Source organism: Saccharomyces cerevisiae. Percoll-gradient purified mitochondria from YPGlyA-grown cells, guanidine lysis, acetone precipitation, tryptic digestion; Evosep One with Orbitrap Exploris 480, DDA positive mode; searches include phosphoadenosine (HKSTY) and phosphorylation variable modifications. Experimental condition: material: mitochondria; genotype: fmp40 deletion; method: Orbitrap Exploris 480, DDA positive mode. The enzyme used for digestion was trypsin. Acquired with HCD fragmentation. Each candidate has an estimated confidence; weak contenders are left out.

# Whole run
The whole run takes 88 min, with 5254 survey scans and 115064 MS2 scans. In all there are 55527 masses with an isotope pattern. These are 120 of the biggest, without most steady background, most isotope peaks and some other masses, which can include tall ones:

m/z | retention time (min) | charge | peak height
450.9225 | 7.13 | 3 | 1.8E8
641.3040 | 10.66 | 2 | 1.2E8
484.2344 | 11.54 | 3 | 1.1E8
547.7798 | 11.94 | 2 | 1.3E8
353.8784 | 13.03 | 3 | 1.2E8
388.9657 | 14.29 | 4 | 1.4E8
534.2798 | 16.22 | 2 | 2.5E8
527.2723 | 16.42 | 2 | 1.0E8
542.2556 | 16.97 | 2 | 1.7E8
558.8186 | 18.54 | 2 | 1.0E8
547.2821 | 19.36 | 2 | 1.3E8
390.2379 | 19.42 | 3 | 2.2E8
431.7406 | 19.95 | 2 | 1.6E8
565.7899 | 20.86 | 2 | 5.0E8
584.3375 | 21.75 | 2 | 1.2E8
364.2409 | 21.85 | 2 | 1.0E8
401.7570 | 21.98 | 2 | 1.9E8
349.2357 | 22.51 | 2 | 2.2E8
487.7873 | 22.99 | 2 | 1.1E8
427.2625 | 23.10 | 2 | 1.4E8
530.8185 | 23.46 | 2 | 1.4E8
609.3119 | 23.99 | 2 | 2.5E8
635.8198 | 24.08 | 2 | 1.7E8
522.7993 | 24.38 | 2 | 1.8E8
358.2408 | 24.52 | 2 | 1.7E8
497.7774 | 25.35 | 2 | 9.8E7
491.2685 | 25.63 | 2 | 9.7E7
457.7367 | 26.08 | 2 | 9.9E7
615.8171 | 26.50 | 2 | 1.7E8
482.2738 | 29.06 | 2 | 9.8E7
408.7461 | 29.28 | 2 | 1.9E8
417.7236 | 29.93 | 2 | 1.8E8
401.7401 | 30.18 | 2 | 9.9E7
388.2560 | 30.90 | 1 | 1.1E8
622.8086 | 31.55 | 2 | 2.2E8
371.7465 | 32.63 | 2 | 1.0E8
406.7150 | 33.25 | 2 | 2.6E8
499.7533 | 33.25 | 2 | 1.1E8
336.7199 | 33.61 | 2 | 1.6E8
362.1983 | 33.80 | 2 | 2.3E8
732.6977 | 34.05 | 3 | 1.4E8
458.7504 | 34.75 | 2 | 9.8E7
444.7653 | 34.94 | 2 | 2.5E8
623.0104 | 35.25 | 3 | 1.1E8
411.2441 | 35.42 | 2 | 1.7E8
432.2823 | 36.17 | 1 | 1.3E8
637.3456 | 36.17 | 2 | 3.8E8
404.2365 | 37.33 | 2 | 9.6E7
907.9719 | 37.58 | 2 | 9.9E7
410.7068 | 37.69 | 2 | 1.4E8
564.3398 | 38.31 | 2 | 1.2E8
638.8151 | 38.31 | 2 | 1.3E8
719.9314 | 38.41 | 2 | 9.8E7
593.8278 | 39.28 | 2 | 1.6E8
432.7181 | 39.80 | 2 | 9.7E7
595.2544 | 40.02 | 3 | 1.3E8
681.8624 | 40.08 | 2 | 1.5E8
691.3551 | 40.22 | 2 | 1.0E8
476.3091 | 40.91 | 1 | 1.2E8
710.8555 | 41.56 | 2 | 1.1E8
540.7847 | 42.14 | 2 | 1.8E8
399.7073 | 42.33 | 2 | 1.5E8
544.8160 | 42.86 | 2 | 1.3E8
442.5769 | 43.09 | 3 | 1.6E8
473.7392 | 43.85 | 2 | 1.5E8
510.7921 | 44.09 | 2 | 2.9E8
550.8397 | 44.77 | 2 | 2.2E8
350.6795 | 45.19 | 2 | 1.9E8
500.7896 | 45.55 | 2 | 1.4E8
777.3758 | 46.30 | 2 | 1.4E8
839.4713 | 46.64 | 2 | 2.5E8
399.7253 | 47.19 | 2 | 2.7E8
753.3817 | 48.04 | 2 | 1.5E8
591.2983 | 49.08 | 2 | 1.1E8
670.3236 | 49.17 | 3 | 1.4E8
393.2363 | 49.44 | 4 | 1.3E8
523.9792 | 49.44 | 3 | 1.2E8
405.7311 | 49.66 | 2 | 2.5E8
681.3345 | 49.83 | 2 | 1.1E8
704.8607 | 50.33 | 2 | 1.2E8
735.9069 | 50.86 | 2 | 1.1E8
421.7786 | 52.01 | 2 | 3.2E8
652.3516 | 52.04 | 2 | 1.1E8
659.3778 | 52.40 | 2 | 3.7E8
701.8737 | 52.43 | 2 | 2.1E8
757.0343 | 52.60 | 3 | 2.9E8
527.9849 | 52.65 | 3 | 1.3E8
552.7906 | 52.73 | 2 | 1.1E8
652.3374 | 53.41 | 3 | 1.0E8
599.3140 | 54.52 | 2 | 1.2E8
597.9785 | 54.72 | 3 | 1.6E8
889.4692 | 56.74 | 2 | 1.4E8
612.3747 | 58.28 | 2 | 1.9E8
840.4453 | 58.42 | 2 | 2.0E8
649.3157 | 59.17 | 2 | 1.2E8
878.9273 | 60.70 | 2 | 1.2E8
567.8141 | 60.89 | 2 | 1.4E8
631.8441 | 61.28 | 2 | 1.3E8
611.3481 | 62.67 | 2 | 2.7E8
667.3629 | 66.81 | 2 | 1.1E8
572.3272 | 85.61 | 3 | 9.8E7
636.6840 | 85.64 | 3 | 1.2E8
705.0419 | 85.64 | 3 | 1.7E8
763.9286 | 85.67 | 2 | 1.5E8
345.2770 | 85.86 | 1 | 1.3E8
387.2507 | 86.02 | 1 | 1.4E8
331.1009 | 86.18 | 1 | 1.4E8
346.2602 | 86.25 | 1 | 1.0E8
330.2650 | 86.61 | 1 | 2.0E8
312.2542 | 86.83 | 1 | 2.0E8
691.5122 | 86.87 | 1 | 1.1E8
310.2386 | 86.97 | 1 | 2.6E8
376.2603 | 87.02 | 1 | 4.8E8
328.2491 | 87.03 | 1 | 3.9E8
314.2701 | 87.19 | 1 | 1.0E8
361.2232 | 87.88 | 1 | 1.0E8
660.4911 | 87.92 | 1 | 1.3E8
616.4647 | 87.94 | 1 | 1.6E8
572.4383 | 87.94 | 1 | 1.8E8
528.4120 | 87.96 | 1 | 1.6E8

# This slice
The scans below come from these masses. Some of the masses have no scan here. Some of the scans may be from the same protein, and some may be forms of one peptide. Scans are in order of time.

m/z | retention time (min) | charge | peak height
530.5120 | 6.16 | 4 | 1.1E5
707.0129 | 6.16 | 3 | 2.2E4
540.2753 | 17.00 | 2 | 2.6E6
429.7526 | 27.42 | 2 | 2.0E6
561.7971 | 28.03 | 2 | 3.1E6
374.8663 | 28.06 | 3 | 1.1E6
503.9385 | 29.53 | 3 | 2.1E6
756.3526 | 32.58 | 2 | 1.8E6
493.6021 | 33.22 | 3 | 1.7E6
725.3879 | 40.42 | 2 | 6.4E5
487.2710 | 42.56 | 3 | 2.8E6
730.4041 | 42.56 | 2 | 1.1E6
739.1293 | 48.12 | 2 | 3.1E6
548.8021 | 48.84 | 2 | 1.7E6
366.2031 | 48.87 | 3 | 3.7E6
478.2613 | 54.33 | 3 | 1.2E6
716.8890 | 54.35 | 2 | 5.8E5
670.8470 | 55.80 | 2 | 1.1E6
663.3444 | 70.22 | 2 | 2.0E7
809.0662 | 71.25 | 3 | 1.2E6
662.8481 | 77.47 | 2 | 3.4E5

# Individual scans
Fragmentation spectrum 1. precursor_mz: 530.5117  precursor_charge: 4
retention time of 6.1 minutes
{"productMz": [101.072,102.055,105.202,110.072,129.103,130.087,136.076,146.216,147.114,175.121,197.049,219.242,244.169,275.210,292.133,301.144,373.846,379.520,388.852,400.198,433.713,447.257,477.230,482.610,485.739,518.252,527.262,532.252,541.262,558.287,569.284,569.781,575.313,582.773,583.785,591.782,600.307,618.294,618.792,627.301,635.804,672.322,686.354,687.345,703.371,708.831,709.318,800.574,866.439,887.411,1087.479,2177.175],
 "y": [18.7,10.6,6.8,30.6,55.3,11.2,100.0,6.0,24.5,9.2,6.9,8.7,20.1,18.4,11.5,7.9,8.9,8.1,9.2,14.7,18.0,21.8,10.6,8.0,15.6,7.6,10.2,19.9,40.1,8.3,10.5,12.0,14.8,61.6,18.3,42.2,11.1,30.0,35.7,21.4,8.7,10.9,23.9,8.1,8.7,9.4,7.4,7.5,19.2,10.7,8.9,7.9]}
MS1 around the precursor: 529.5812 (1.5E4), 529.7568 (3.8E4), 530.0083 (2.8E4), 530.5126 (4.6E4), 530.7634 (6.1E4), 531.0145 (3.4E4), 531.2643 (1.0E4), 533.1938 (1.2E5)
Putative peptide: RDQLSHESQTAYQQGDKK
P(correct): 99%
Protein: Endonuclease NBR9 (NBR9, Q08954)
Marked peaks:
ion	m/z
immonium Q	101.072
immonium E	102.055
immonium H	110.072
y1-H2O	129.103
y1-NH3	130.087
immonium Y	136.076
y1	147.114
y2	275.210
internal YQ	292.133
b3	400.198
b7++	433.713
y4	447.257
b8++	477.230
b9-H2O++	532.252
b9++	541.262
y5-NH3	558.287
y5	575.313
b10-H2O++	582.773
y10++	583.785
b10++	591.782
b5	600.307
b11-H2O++	618.294
b11-NH3++	618.792
b11++	627.301
y6-NH3	686.354
y6	703.371
b12++	708.831
y7	866.439

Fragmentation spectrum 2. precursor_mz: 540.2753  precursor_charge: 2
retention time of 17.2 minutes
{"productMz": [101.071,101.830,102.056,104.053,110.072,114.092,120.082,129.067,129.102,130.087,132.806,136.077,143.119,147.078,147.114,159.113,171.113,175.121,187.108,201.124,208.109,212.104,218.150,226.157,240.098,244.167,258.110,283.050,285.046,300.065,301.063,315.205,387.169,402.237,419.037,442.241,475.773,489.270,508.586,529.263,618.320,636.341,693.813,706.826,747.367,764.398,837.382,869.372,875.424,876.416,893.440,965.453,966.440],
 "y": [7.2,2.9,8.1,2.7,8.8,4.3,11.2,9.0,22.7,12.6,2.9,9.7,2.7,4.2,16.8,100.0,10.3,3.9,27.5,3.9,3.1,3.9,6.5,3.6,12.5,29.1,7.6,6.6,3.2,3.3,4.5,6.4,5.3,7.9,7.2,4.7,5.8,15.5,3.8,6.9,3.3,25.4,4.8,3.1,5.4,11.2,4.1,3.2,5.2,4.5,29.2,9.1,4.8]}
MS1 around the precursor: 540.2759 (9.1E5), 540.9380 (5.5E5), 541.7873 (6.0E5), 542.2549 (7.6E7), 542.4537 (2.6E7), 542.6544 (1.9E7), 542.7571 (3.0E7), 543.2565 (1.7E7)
Putative peptide: SVEQFSSAPK
P(correct): 99%
Protein: Iron-sulfur clusters transporter ATM1, mitochondrial (ATM1, P40416)
Marked peaks:
ion	m/z
immonium Q	101.071
immonium E	102.056
immonium F	120.082
y1-H2O	129.102
y1-NH3	130.087
y1	147.114
a2	159.113
b2	187.108
y2-H2O	226.157
internal EQ-H2O	240.098
y2	244.167
internal EQ	258.110
y3	315.205
y4	402.237
y5	489.270
y6	636.341
y7-NH3	747.367
y7	764.398
y8-H2O	875.424
y8-NH3	876.416
y8	893.440

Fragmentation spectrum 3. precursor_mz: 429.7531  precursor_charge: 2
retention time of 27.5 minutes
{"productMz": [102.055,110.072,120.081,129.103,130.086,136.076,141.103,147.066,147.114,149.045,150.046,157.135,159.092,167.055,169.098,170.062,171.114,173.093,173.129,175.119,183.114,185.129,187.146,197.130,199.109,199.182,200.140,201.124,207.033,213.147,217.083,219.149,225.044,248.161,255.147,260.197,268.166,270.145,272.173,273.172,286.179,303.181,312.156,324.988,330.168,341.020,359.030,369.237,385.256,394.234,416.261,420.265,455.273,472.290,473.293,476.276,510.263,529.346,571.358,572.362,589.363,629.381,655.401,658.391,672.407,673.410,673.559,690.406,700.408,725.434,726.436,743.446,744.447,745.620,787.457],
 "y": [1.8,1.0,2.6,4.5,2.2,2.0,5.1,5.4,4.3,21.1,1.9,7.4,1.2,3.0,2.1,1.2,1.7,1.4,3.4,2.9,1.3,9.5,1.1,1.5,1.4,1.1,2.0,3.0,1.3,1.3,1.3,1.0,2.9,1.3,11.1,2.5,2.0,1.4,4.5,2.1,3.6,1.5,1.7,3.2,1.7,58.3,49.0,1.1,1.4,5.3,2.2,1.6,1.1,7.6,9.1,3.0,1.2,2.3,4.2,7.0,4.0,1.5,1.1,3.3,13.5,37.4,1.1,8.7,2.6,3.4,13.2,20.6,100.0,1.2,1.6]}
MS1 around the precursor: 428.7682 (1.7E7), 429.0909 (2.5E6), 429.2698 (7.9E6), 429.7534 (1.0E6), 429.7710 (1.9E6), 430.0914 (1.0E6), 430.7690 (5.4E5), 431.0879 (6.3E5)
Putative peptide: APTLSELK
P(correct): 90%
Protein: Iron-sulfur clusters transporter ATM1, mitochondrial (ATM1, P40416)
Marked peaks:
ion	m/z
immonium E	102.055
y1-H2O	129.103
y1-NH3	130.086
a2	141.103
y1	147.114
b2	169.098
y2	260.197
b3	270.145
y5-H2O++	286.179
y7++	394.234
y4	476.276
y5-H2O	571.358
y5	589.363
y6-H2O	672.407
y6	690.406
y7	787.457

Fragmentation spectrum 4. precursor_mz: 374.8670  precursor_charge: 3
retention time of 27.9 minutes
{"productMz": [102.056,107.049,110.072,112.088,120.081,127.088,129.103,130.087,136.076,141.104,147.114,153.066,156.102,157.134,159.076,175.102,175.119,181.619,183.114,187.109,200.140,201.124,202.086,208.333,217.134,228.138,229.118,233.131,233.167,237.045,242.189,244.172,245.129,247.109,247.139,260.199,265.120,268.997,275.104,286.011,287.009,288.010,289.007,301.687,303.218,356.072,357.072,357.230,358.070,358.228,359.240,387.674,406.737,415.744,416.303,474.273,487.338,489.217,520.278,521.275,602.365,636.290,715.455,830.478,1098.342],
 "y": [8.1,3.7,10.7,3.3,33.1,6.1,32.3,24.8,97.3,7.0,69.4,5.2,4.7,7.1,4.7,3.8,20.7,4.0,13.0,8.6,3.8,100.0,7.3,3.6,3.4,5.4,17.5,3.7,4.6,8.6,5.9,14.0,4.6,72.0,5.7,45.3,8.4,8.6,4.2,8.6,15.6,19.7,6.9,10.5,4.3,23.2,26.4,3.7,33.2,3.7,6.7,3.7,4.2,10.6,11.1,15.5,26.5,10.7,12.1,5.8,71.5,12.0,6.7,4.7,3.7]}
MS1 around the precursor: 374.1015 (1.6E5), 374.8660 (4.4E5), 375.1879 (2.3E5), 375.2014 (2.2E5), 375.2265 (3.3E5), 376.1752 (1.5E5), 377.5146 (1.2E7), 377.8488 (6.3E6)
Putative peptide: EYDIDALRK
P(correct): 99%
Protein: Iron-sulfur clusters transporter ATM1, mitochondrial (ATM1, P40416)
Marked peaks:
ion	m/z
a1	102.056
immonium R-NH3	112.088
y1-H2O	129.103
y1-NH3	130.087
immonium Y	136.076
y1	147.114
y3-NH3++	200.140
y4++	244.172
a2	265.120
b2-H2O	275.104
y5++	301.687
y2	303.218
y6++	358.228
y7-H2O++	406.737
y7++	415.744
y3	416.303
y4	487.338
y5	602.365
y6	715.455
y7	830.478

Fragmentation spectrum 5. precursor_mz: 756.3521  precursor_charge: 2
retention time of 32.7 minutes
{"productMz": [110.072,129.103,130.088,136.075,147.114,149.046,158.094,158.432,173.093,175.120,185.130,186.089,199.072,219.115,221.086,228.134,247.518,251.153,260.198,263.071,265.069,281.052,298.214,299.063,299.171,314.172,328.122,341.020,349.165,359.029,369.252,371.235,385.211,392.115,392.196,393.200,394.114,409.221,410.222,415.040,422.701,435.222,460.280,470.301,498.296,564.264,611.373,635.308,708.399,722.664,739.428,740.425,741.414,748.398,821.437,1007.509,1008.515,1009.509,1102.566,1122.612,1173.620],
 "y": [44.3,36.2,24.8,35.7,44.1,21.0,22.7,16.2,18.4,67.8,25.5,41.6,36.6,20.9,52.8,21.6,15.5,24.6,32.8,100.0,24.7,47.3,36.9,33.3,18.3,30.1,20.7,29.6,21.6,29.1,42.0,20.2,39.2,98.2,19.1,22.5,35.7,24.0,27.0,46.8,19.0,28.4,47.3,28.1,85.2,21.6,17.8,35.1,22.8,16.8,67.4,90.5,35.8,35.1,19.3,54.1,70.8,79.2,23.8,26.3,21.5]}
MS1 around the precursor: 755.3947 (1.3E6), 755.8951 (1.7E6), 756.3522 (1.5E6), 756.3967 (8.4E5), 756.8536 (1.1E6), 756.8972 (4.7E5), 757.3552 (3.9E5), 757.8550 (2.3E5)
Putative peptide: M[Oxidation]DEISTALAENSSK
P(correct): 99%
Protein: Protein phosphatase 2C homolog 7, mitochondrial (PTC7, P38797)
Marked peaks:
ion	m/z
y1-H2O	129.103
y1-NH3	130.088
y1	147.114
b2-CH4SO	199.072
b2	263.071
internal LAE	314.172
internal ALAE	385.211
b3	392.115
y8++	410.222
y4	435.222
y5	564.264
y6	635.308
y7	748.398
y10	1007.509
y11-H2O	1102.566

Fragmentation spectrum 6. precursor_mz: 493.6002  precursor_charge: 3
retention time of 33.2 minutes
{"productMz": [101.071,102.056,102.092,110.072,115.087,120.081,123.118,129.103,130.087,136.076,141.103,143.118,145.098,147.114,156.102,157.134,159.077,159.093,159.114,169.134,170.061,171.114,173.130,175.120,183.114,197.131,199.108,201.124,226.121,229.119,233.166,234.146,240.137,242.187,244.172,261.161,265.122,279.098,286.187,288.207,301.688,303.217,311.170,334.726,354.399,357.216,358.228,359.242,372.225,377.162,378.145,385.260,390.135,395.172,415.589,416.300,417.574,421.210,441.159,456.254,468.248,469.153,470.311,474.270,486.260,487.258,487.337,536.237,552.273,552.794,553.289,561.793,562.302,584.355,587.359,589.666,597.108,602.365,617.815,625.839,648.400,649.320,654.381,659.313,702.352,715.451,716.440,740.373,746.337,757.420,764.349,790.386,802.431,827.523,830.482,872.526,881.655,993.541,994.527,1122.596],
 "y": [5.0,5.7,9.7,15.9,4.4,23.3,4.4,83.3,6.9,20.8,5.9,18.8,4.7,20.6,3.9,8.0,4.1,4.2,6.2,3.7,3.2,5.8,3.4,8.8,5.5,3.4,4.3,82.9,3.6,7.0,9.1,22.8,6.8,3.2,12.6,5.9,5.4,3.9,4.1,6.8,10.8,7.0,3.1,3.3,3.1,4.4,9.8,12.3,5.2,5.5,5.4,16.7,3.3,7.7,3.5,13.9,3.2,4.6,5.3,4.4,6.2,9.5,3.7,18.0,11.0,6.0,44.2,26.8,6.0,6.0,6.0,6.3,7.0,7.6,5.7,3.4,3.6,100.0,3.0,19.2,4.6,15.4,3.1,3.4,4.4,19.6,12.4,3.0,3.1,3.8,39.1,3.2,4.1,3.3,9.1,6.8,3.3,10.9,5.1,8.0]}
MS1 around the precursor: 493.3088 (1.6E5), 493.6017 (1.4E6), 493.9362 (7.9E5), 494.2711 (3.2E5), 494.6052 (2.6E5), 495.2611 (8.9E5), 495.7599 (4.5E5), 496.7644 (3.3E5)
Relative to scan 4, this peptide measures about 356.20 Da heavier. Recurring here: that scan's y3, y4, y4++, y5, y5++, y6, y6++ and y7.
Putative peptide: DIKEYDIDALRK
P(correct): 99%
Protein: Iron-sulfur clusters transporter ATM1, mitochondrial (ATM1, P40416)
Marked peaks:
ion	m/z
immonium E	102.056
y1-H2O	129.103
y1-NH3	130.087
immonium Y	136.076
y1	147.114
a2	201.124
b2	229.119
internal IK	242.187
y4++	244.172
internal YD	279.098
y2-NH3	286.187
y5++	301.688
y2	303.217
b3	357.216
y6++	358.228
y3	416.300
internal KEY	421.210
b4-H2O	468.248
y4-NH3	470.311
b4	486.260
y4	487.337
internal KEYD	536.237
y9-H2O++	552.794
y9-NH3++	553.289
y9++	561.793
y5-H2O	584.355
y5	602.365
y10++	625.839
b5	649.320
y6	715.451
b6-H2O	746.337
b6	764.349
y7	830.482
y8	993.541
y9	1122.596

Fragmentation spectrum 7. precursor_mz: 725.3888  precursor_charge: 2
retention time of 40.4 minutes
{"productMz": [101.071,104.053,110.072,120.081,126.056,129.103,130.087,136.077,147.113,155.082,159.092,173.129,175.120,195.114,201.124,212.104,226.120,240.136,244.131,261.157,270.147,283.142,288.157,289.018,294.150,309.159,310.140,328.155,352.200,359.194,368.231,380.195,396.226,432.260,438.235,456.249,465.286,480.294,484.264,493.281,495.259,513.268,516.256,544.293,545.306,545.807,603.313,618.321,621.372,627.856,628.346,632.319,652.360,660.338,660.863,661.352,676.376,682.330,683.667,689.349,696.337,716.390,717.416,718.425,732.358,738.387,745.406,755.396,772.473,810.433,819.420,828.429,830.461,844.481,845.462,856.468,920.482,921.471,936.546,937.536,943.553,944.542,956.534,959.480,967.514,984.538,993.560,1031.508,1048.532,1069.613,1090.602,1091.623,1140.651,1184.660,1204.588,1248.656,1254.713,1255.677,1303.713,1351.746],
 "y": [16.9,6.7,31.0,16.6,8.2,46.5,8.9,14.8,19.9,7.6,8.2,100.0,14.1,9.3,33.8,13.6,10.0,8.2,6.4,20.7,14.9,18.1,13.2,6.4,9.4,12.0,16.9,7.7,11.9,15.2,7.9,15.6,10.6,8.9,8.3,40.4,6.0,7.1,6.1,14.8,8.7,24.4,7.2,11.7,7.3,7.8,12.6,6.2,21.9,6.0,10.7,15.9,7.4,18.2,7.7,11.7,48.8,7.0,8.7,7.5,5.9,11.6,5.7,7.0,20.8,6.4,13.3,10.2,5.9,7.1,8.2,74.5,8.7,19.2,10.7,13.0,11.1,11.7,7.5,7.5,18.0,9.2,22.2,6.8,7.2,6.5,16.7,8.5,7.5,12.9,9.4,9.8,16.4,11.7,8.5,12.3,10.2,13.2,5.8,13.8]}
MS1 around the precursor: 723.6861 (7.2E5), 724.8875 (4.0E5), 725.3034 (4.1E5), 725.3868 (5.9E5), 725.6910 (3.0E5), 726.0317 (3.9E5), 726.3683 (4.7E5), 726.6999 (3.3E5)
Putative peptide: TVSLQTFQHLM[Oxidation]K picked at isotope +1
P(correct): 95%
Protein: Iron-sulfur clusters transporter ATM1, mitochondrial (ATM1, P40416)
Marked peaks:
ion	m/z
immonium Q	101.071
immonium M	104.053
immonium H	110.072
immonium F	120.081
y1-H2O	129.103
y1-NH3	130.087
y1	147.113
a2	173.129
b2	201.124
b3-H2O	270.147
b3	288.157
y2	294.150
y4-CH4SO	480.294
y8-NH3++	516.256
y4	544.293
y6	819.420
y7-CH4SO	856.468
y7	920.482
y8-NH3	1031.508
y8	1048.532
y10	1248.656

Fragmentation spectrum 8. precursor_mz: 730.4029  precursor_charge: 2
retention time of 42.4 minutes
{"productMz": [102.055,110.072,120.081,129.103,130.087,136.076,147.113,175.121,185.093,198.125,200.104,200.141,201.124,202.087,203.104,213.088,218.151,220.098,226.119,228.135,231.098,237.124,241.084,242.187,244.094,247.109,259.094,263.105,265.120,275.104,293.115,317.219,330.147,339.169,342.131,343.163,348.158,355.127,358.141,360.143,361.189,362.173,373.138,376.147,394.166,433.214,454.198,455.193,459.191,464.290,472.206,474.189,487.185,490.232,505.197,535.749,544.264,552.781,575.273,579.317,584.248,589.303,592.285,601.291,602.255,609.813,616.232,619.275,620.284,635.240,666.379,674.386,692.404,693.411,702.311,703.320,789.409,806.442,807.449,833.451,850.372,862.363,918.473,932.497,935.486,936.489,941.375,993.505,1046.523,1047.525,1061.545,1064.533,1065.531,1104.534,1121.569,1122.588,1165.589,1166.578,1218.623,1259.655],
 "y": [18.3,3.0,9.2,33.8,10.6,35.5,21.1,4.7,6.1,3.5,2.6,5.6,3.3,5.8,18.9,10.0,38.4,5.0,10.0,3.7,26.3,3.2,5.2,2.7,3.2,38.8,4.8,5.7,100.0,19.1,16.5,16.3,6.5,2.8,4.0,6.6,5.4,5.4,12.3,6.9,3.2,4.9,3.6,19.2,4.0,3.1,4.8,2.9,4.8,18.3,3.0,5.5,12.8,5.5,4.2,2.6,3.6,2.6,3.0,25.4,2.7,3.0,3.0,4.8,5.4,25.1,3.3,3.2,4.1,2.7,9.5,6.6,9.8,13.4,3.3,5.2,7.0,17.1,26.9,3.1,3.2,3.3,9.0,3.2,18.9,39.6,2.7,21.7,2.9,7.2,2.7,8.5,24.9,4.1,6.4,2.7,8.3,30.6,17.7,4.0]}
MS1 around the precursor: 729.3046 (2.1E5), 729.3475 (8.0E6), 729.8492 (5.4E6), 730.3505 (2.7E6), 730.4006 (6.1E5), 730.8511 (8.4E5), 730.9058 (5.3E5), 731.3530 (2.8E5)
Putative peptide: KLPQGFDTIVGER
P(correct): 99%
Protein: Iron-sulfur clusters transporter ATM1, mitochondrial (ATM1, P40416)
Marked peaks:
ion	m/z
immonium E	102.055
immonium F	120.081
y1	175.121
b2	242.187
y3	361.189
y10-NH3++	552.781
y11-NH3++	601.291
y11++	609.813
y6	674.386
y7	789.409
y8-H2O	918.473
y8	936.489
y9	993.505
y10-NH3	1104.534
y10	1121.569
y11	1218.623

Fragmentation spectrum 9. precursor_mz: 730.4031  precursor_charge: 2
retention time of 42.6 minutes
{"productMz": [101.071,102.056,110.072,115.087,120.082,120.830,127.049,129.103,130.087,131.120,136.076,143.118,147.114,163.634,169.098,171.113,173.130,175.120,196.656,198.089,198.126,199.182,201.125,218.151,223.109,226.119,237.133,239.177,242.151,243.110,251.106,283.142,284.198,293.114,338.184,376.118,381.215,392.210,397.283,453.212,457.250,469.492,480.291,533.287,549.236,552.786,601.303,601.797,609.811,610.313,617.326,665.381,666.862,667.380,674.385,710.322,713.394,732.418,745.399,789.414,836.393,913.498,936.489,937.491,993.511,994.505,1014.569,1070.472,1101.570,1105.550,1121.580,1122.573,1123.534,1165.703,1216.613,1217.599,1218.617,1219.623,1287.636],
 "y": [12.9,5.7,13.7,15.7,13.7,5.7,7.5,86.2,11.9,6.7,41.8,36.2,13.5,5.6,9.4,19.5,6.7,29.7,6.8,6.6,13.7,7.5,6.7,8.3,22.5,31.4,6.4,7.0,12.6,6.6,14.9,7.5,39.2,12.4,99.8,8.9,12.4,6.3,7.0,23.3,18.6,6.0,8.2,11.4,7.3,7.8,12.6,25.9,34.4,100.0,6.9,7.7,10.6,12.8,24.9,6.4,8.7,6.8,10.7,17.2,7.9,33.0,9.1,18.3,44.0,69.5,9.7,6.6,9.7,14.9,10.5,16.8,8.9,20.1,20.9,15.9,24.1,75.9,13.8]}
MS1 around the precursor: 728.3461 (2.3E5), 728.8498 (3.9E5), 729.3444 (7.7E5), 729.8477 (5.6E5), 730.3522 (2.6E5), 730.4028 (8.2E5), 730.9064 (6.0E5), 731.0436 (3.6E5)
The same precursor as scan 8 and at about the same time. Recurring here: that scan's y1, y6, y7, y8, y9, y10, y11 and y11++.
Putative peptide: KLPQGFDTIVGER
P(correct): 90%
Protein: Iron-sulfur clusters transporter ATM1, mitochondrial (ATM1, P40416)
Marked peaks:
ion	m/z
immonium Q	101.071
immonium E	102.056
immonium F	120.082
y1	175.120
y11-NH3++	601.303
y11++	609.811
y6	674.385
y7	789.414
y8	936.489
y9	993.511
y10	1121.580
y11	1218.617

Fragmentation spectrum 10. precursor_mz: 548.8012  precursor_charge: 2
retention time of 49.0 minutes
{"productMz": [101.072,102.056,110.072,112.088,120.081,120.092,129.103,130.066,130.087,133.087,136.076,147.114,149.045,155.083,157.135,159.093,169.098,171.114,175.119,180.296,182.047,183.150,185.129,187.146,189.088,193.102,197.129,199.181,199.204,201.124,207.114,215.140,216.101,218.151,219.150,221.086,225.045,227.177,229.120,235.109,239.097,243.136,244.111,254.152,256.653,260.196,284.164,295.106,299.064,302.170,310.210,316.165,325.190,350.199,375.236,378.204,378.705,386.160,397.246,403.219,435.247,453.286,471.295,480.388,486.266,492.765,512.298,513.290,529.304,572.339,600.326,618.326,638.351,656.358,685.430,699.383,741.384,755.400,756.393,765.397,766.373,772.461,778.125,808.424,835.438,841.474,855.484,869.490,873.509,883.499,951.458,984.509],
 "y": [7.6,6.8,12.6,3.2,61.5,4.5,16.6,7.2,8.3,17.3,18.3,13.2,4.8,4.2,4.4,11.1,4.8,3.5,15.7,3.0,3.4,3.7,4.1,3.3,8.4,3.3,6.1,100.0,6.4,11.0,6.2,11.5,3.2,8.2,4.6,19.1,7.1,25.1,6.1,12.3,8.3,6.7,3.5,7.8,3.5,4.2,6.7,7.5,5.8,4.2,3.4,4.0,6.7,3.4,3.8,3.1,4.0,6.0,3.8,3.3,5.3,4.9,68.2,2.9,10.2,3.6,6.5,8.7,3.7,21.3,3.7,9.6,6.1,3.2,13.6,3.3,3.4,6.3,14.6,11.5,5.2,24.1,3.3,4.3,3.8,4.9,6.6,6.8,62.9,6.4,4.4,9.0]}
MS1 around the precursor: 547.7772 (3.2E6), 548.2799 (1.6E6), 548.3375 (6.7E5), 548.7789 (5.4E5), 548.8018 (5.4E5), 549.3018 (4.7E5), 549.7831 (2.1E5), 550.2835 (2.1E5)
Putative peptide: LDLGWHLSR
P(correct): 90%
Protein: Iron-sulfur clusters transporter ATM1, mitochondrial (ATM1, P40416)
Marked peaks:
ion	m/z
immonium H	110.072
immonium R-NH3	112.088
immonium W	159.093
y1	175.119
a2	201.124
b2	229.120
y4++	256.653
y3	375.236
y6++	378.204
y4	512.298
y6	755.400

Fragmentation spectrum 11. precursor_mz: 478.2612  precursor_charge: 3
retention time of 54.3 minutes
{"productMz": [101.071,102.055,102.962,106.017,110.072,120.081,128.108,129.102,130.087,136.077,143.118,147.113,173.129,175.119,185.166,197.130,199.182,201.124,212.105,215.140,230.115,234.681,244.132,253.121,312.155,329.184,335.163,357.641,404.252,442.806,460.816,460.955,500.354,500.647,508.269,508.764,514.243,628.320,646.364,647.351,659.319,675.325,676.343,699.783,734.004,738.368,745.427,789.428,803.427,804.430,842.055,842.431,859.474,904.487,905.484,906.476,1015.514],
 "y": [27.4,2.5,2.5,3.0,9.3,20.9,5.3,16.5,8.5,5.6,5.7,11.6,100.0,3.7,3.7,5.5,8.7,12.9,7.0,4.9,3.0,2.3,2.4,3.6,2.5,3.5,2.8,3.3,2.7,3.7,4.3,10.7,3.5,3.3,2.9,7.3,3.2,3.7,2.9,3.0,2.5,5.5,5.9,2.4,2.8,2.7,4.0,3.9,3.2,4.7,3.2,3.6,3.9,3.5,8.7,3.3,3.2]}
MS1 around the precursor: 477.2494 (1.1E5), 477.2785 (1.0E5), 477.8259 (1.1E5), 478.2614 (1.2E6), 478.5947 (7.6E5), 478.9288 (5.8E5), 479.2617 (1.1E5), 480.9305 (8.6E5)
Putative peptide: TVSLQTFQHLMK
P(correct): 90%
Protein: Iron-sulfur clusters transporter ATM1, mitochondrial (ATM1, P40416)
Marked peaks:
ion	m/z
immonium Q	101.071
immonium H	110.072
immonium F	120.081
y1-H2O	129.102
y1-NH3	130.087
y1	147.113
a2	173.129
b2	201.124
internal QT-H2O	212.105
internal QT	230.115
internal SLQ	329.184
internal TFQH	514.243
y6	803.427
y7	904.487
b8	905.484
y8-NH3	1015.514

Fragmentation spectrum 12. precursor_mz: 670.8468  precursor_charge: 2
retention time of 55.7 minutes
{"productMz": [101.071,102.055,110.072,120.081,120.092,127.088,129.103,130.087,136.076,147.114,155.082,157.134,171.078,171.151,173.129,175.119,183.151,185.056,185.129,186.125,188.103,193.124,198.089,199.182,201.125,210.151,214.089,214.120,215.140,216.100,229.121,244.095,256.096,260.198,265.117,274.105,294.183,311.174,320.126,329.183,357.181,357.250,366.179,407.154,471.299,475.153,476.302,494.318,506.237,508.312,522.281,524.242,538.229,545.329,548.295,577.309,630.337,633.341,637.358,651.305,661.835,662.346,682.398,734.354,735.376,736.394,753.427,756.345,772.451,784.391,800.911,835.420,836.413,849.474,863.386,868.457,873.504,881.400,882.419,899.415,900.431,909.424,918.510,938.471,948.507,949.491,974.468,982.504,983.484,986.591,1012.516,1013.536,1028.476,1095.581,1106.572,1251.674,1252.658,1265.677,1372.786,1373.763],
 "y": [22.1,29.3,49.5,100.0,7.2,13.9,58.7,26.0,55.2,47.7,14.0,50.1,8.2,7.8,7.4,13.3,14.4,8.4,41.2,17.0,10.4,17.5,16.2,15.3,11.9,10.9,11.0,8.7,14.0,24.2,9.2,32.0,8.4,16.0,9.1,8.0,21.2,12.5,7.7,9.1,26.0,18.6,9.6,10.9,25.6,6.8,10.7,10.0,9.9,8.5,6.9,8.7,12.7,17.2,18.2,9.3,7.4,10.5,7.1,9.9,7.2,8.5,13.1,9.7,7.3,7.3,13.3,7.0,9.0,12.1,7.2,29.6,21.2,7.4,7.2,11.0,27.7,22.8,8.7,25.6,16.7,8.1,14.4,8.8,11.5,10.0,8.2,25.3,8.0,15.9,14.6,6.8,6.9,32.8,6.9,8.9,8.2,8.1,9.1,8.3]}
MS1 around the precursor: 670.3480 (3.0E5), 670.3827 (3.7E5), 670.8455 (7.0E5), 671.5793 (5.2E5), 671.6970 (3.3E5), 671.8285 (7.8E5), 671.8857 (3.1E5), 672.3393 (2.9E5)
Putative peptide: QSLIDM[Oxidation]ETLFK
P(correct): 99%
Protein: Iron-sulfur clusters transporter ATM1, mitochondrial (ATM1, P40416)
Marked peaks:
ion	m/z
a1	101.071
immonium E	102.055
immonium F	120.081
y1-H2O	129.103
y1-NH3	130.087
y1	147.114
a2	188.103
b2-H2O	198.089
b2	216.100
y2	294.183
b3-H2O	311.174
b3	329.183
y4	508.312
y5	637.358
precursor-H2O++	661.835
y6	784.391
y7-CH4SO	835.420
y7-H2O	881.400
y7	899.415
y8-CH4SO	948.507
y8	1012.516

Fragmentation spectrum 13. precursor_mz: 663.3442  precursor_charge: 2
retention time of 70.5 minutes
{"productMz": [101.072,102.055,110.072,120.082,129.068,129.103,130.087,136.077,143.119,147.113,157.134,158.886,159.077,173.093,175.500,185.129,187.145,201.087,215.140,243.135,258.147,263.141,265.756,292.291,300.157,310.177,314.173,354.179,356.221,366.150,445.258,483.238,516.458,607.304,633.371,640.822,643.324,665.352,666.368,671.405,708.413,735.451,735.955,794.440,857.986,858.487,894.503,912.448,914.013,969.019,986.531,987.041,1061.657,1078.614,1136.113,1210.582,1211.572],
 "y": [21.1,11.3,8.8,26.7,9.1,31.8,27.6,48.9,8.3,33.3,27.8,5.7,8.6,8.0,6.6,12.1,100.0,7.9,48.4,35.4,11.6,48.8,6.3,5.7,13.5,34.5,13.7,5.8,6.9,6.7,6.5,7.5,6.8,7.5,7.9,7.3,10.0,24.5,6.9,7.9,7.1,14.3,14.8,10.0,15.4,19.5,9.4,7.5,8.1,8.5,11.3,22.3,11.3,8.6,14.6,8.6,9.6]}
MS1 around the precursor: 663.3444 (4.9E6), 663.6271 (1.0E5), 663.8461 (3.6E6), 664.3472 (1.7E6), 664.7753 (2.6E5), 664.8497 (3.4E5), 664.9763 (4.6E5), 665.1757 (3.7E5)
Putative peptide: no reliable match

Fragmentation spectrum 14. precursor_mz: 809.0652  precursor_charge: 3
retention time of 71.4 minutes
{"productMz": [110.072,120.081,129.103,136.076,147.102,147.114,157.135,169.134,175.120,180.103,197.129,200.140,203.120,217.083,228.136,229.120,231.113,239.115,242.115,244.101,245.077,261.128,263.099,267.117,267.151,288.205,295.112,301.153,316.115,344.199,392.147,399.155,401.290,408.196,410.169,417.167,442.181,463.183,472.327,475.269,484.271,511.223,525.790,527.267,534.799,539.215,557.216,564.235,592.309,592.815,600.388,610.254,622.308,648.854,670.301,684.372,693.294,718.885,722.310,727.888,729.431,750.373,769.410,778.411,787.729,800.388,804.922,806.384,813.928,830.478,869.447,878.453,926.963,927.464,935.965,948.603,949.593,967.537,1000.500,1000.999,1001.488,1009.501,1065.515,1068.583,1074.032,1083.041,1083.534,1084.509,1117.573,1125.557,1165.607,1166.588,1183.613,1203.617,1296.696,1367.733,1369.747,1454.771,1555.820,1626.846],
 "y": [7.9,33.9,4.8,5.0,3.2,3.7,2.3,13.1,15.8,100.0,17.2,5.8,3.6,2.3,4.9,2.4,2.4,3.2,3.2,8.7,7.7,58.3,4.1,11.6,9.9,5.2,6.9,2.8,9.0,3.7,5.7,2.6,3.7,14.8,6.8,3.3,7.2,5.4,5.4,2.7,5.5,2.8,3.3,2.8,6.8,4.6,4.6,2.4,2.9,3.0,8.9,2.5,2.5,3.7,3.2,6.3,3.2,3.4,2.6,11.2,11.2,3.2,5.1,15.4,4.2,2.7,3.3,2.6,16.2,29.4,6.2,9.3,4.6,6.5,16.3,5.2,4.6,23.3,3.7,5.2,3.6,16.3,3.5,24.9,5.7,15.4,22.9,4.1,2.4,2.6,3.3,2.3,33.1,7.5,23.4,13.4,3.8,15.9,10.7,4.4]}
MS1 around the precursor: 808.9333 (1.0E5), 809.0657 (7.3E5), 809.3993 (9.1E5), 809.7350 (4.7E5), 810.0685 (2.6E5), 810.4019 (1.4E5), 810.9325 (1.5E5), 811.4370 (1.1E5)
Putative peptide: IM[Oxidation]FFDEATSALDTHTEQALLR
P(correct): 99%
Protein: Iron-sulfur clusters transporter ATM1, mitochondrial (ATM1, P40416)
Marked peaks:
ion	m/z
immonium H	110.072
immonium F	120.081
y1	175.120
b2-CH4SO	197.129
internal DT	217.083
internal LD	229.120
internal TH	239.115
internal DE	245.077
b2	261.128
internal M[Oxidation]F-CO	267.117
y2	288.205
internal M[Oxidation]F	295.112
internal DEA	316.115
b3-CH4SO	344.199
internal FDE	392.147
y3	401.290
b3	408.196
internal DEAT	417.167
internal M[Oxidation]FF	442.181
internal FDEA	463.183
y4	472.327
y8-H2O++	475.269
y8++	484.271
y9-H2O++	525.790
y9++	534.799
internal FFDE	539.215
y10++	592.309
y10++ isotope	592.815
y5	600.388
y11++	648.854
b5	670.301
y12++	684.372
y13-H2O++	718.885
y13++	727.888
y6	729.431
y14-H2O++	769.410
y14++	778.411
precursor-CH4SO+++	787.729
y15-H2O++	804.922
y15++	813.928
y7	830.478
y16-H2O++	869.447
y16++	878.453
y17-H2O++	926.963
y17-H2O++ isotope	927.464
y17++	935.965
y8	967.537
y18-H2O++	1000.500
y18-H2O++ isotope	1000.999
y18++	1009.501
y9	1068.583
y19-H2O++	1074.032
y19++	1083.041
y19++ isotope	1083.534
y10-H2O	1165.607
y10-NH3	1166.588
y10	1183.613
y11	1296.696
y12	1367.733
y13	1454.771
y14	1555.820
y15	1626.846

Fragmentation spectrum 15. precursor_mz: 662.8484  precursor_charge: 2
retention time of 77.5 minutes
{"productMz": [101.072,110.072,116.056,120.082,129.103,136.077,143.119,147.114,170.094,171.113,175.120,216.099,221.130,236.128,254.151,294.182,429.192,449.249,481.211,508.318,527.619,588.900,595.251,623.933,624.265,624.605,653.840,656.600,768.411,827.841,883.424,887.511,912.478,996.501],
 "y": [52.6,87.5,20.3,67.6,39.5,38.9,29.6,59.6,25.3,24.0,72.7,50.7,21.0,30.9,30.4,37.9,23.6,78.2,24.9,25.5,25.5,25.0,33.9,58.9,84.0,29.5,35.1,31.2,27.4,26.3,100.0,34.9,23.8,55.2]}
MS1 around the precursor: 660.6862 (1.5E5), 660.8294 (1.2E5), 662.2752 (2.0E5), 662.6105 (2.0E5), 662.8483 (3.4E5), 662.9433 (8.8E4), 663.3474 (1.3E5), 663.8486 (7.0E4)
Relative to scan 12, this peptide measures about 16.00 Da lighter. Recurring here: scan 12's b2, y1, y2 and y4. Shifted by that mass: scan 12's y6 to 768.411, y7 to 883.424, y8 to 996.501.
Putative peptide: QSLIDMETLFK
P(correct): 99%
Protein: Iron-sulfur clusters transporter ATM1, mitochondrial (ATM1, P40416)
Marked peaks:
ion	m/z
a1	101.072
immonium F	120.082
y1-H2O	129.103
y1	147.114
b2	216.099
y2	294.182
y4	508.318
precursor-H2O++	653.840
y6	768.411
y7	883.424
y8	996.501

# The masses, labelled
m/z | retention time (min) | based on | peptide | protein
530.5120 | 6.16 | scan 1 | RDQLSHESQTAYQQGDKK | NBR9
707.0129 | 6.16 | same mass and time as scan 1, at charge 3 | RDQLSHESQTAYQQGDKK | NBR9
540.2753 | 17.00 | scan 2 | SVEQFSSAPK | ATM1
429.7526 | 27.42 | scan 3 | APTLSELK | ATM1
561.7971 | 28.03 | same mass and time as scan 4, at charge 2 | EYDIDALRK | ATM1
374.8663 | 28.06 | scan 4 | EYDIDALRK | ATM1
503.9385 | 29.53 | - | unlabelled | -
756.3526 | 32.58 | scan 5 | M[Oxidation]DEISTALAENSSK | PTC7
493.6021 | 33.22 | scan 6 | DIKEYDIDALRK | ATM1
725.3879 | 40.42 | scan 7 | TVSLQTFQHLM[Oxidation]K picked at isotope +1 | ATM1
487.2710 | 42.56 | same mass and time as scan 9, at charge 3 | KLPQGFDTIVGER | ATM1
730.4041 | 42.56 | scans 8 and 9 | KLPQGFDTIVGER | ATM1
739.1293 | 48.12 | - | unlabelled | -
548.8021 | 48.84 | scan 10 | LDLGWHLSR | ATM1
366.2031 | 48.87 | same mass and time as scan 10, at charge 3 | LDLGWHLSR | ATM1
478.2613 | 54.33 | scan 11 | TVSLQTFQHLMK | ATM1
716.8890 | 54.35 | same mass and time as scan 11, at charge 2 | TVSLQTFQHLMK | ATM1
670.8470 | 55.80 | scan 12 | QSLIDM[Oxidation]ETLFK | ATM1
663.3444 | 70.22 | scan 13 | unlabelled | -
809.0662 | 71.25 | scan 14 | IM[Oxidation]FFDEATSALDTHTEQALLR | ATM1
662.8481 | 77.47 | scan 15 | QSLIDMETLFK | ATM1

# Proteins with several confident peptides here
- Scans 2, 3, 4, 6, 7, 8, 9, 10, 11, 12, 14 and 15: 9 peptides of Iron-sulfur clusters transporter ATM1, mitochondrial (ATM1, P40416). These scans cover residues 63-72, 83-90, 189-209, 401-411, 499-510, 557-569 and 593-613 of its 690 residues.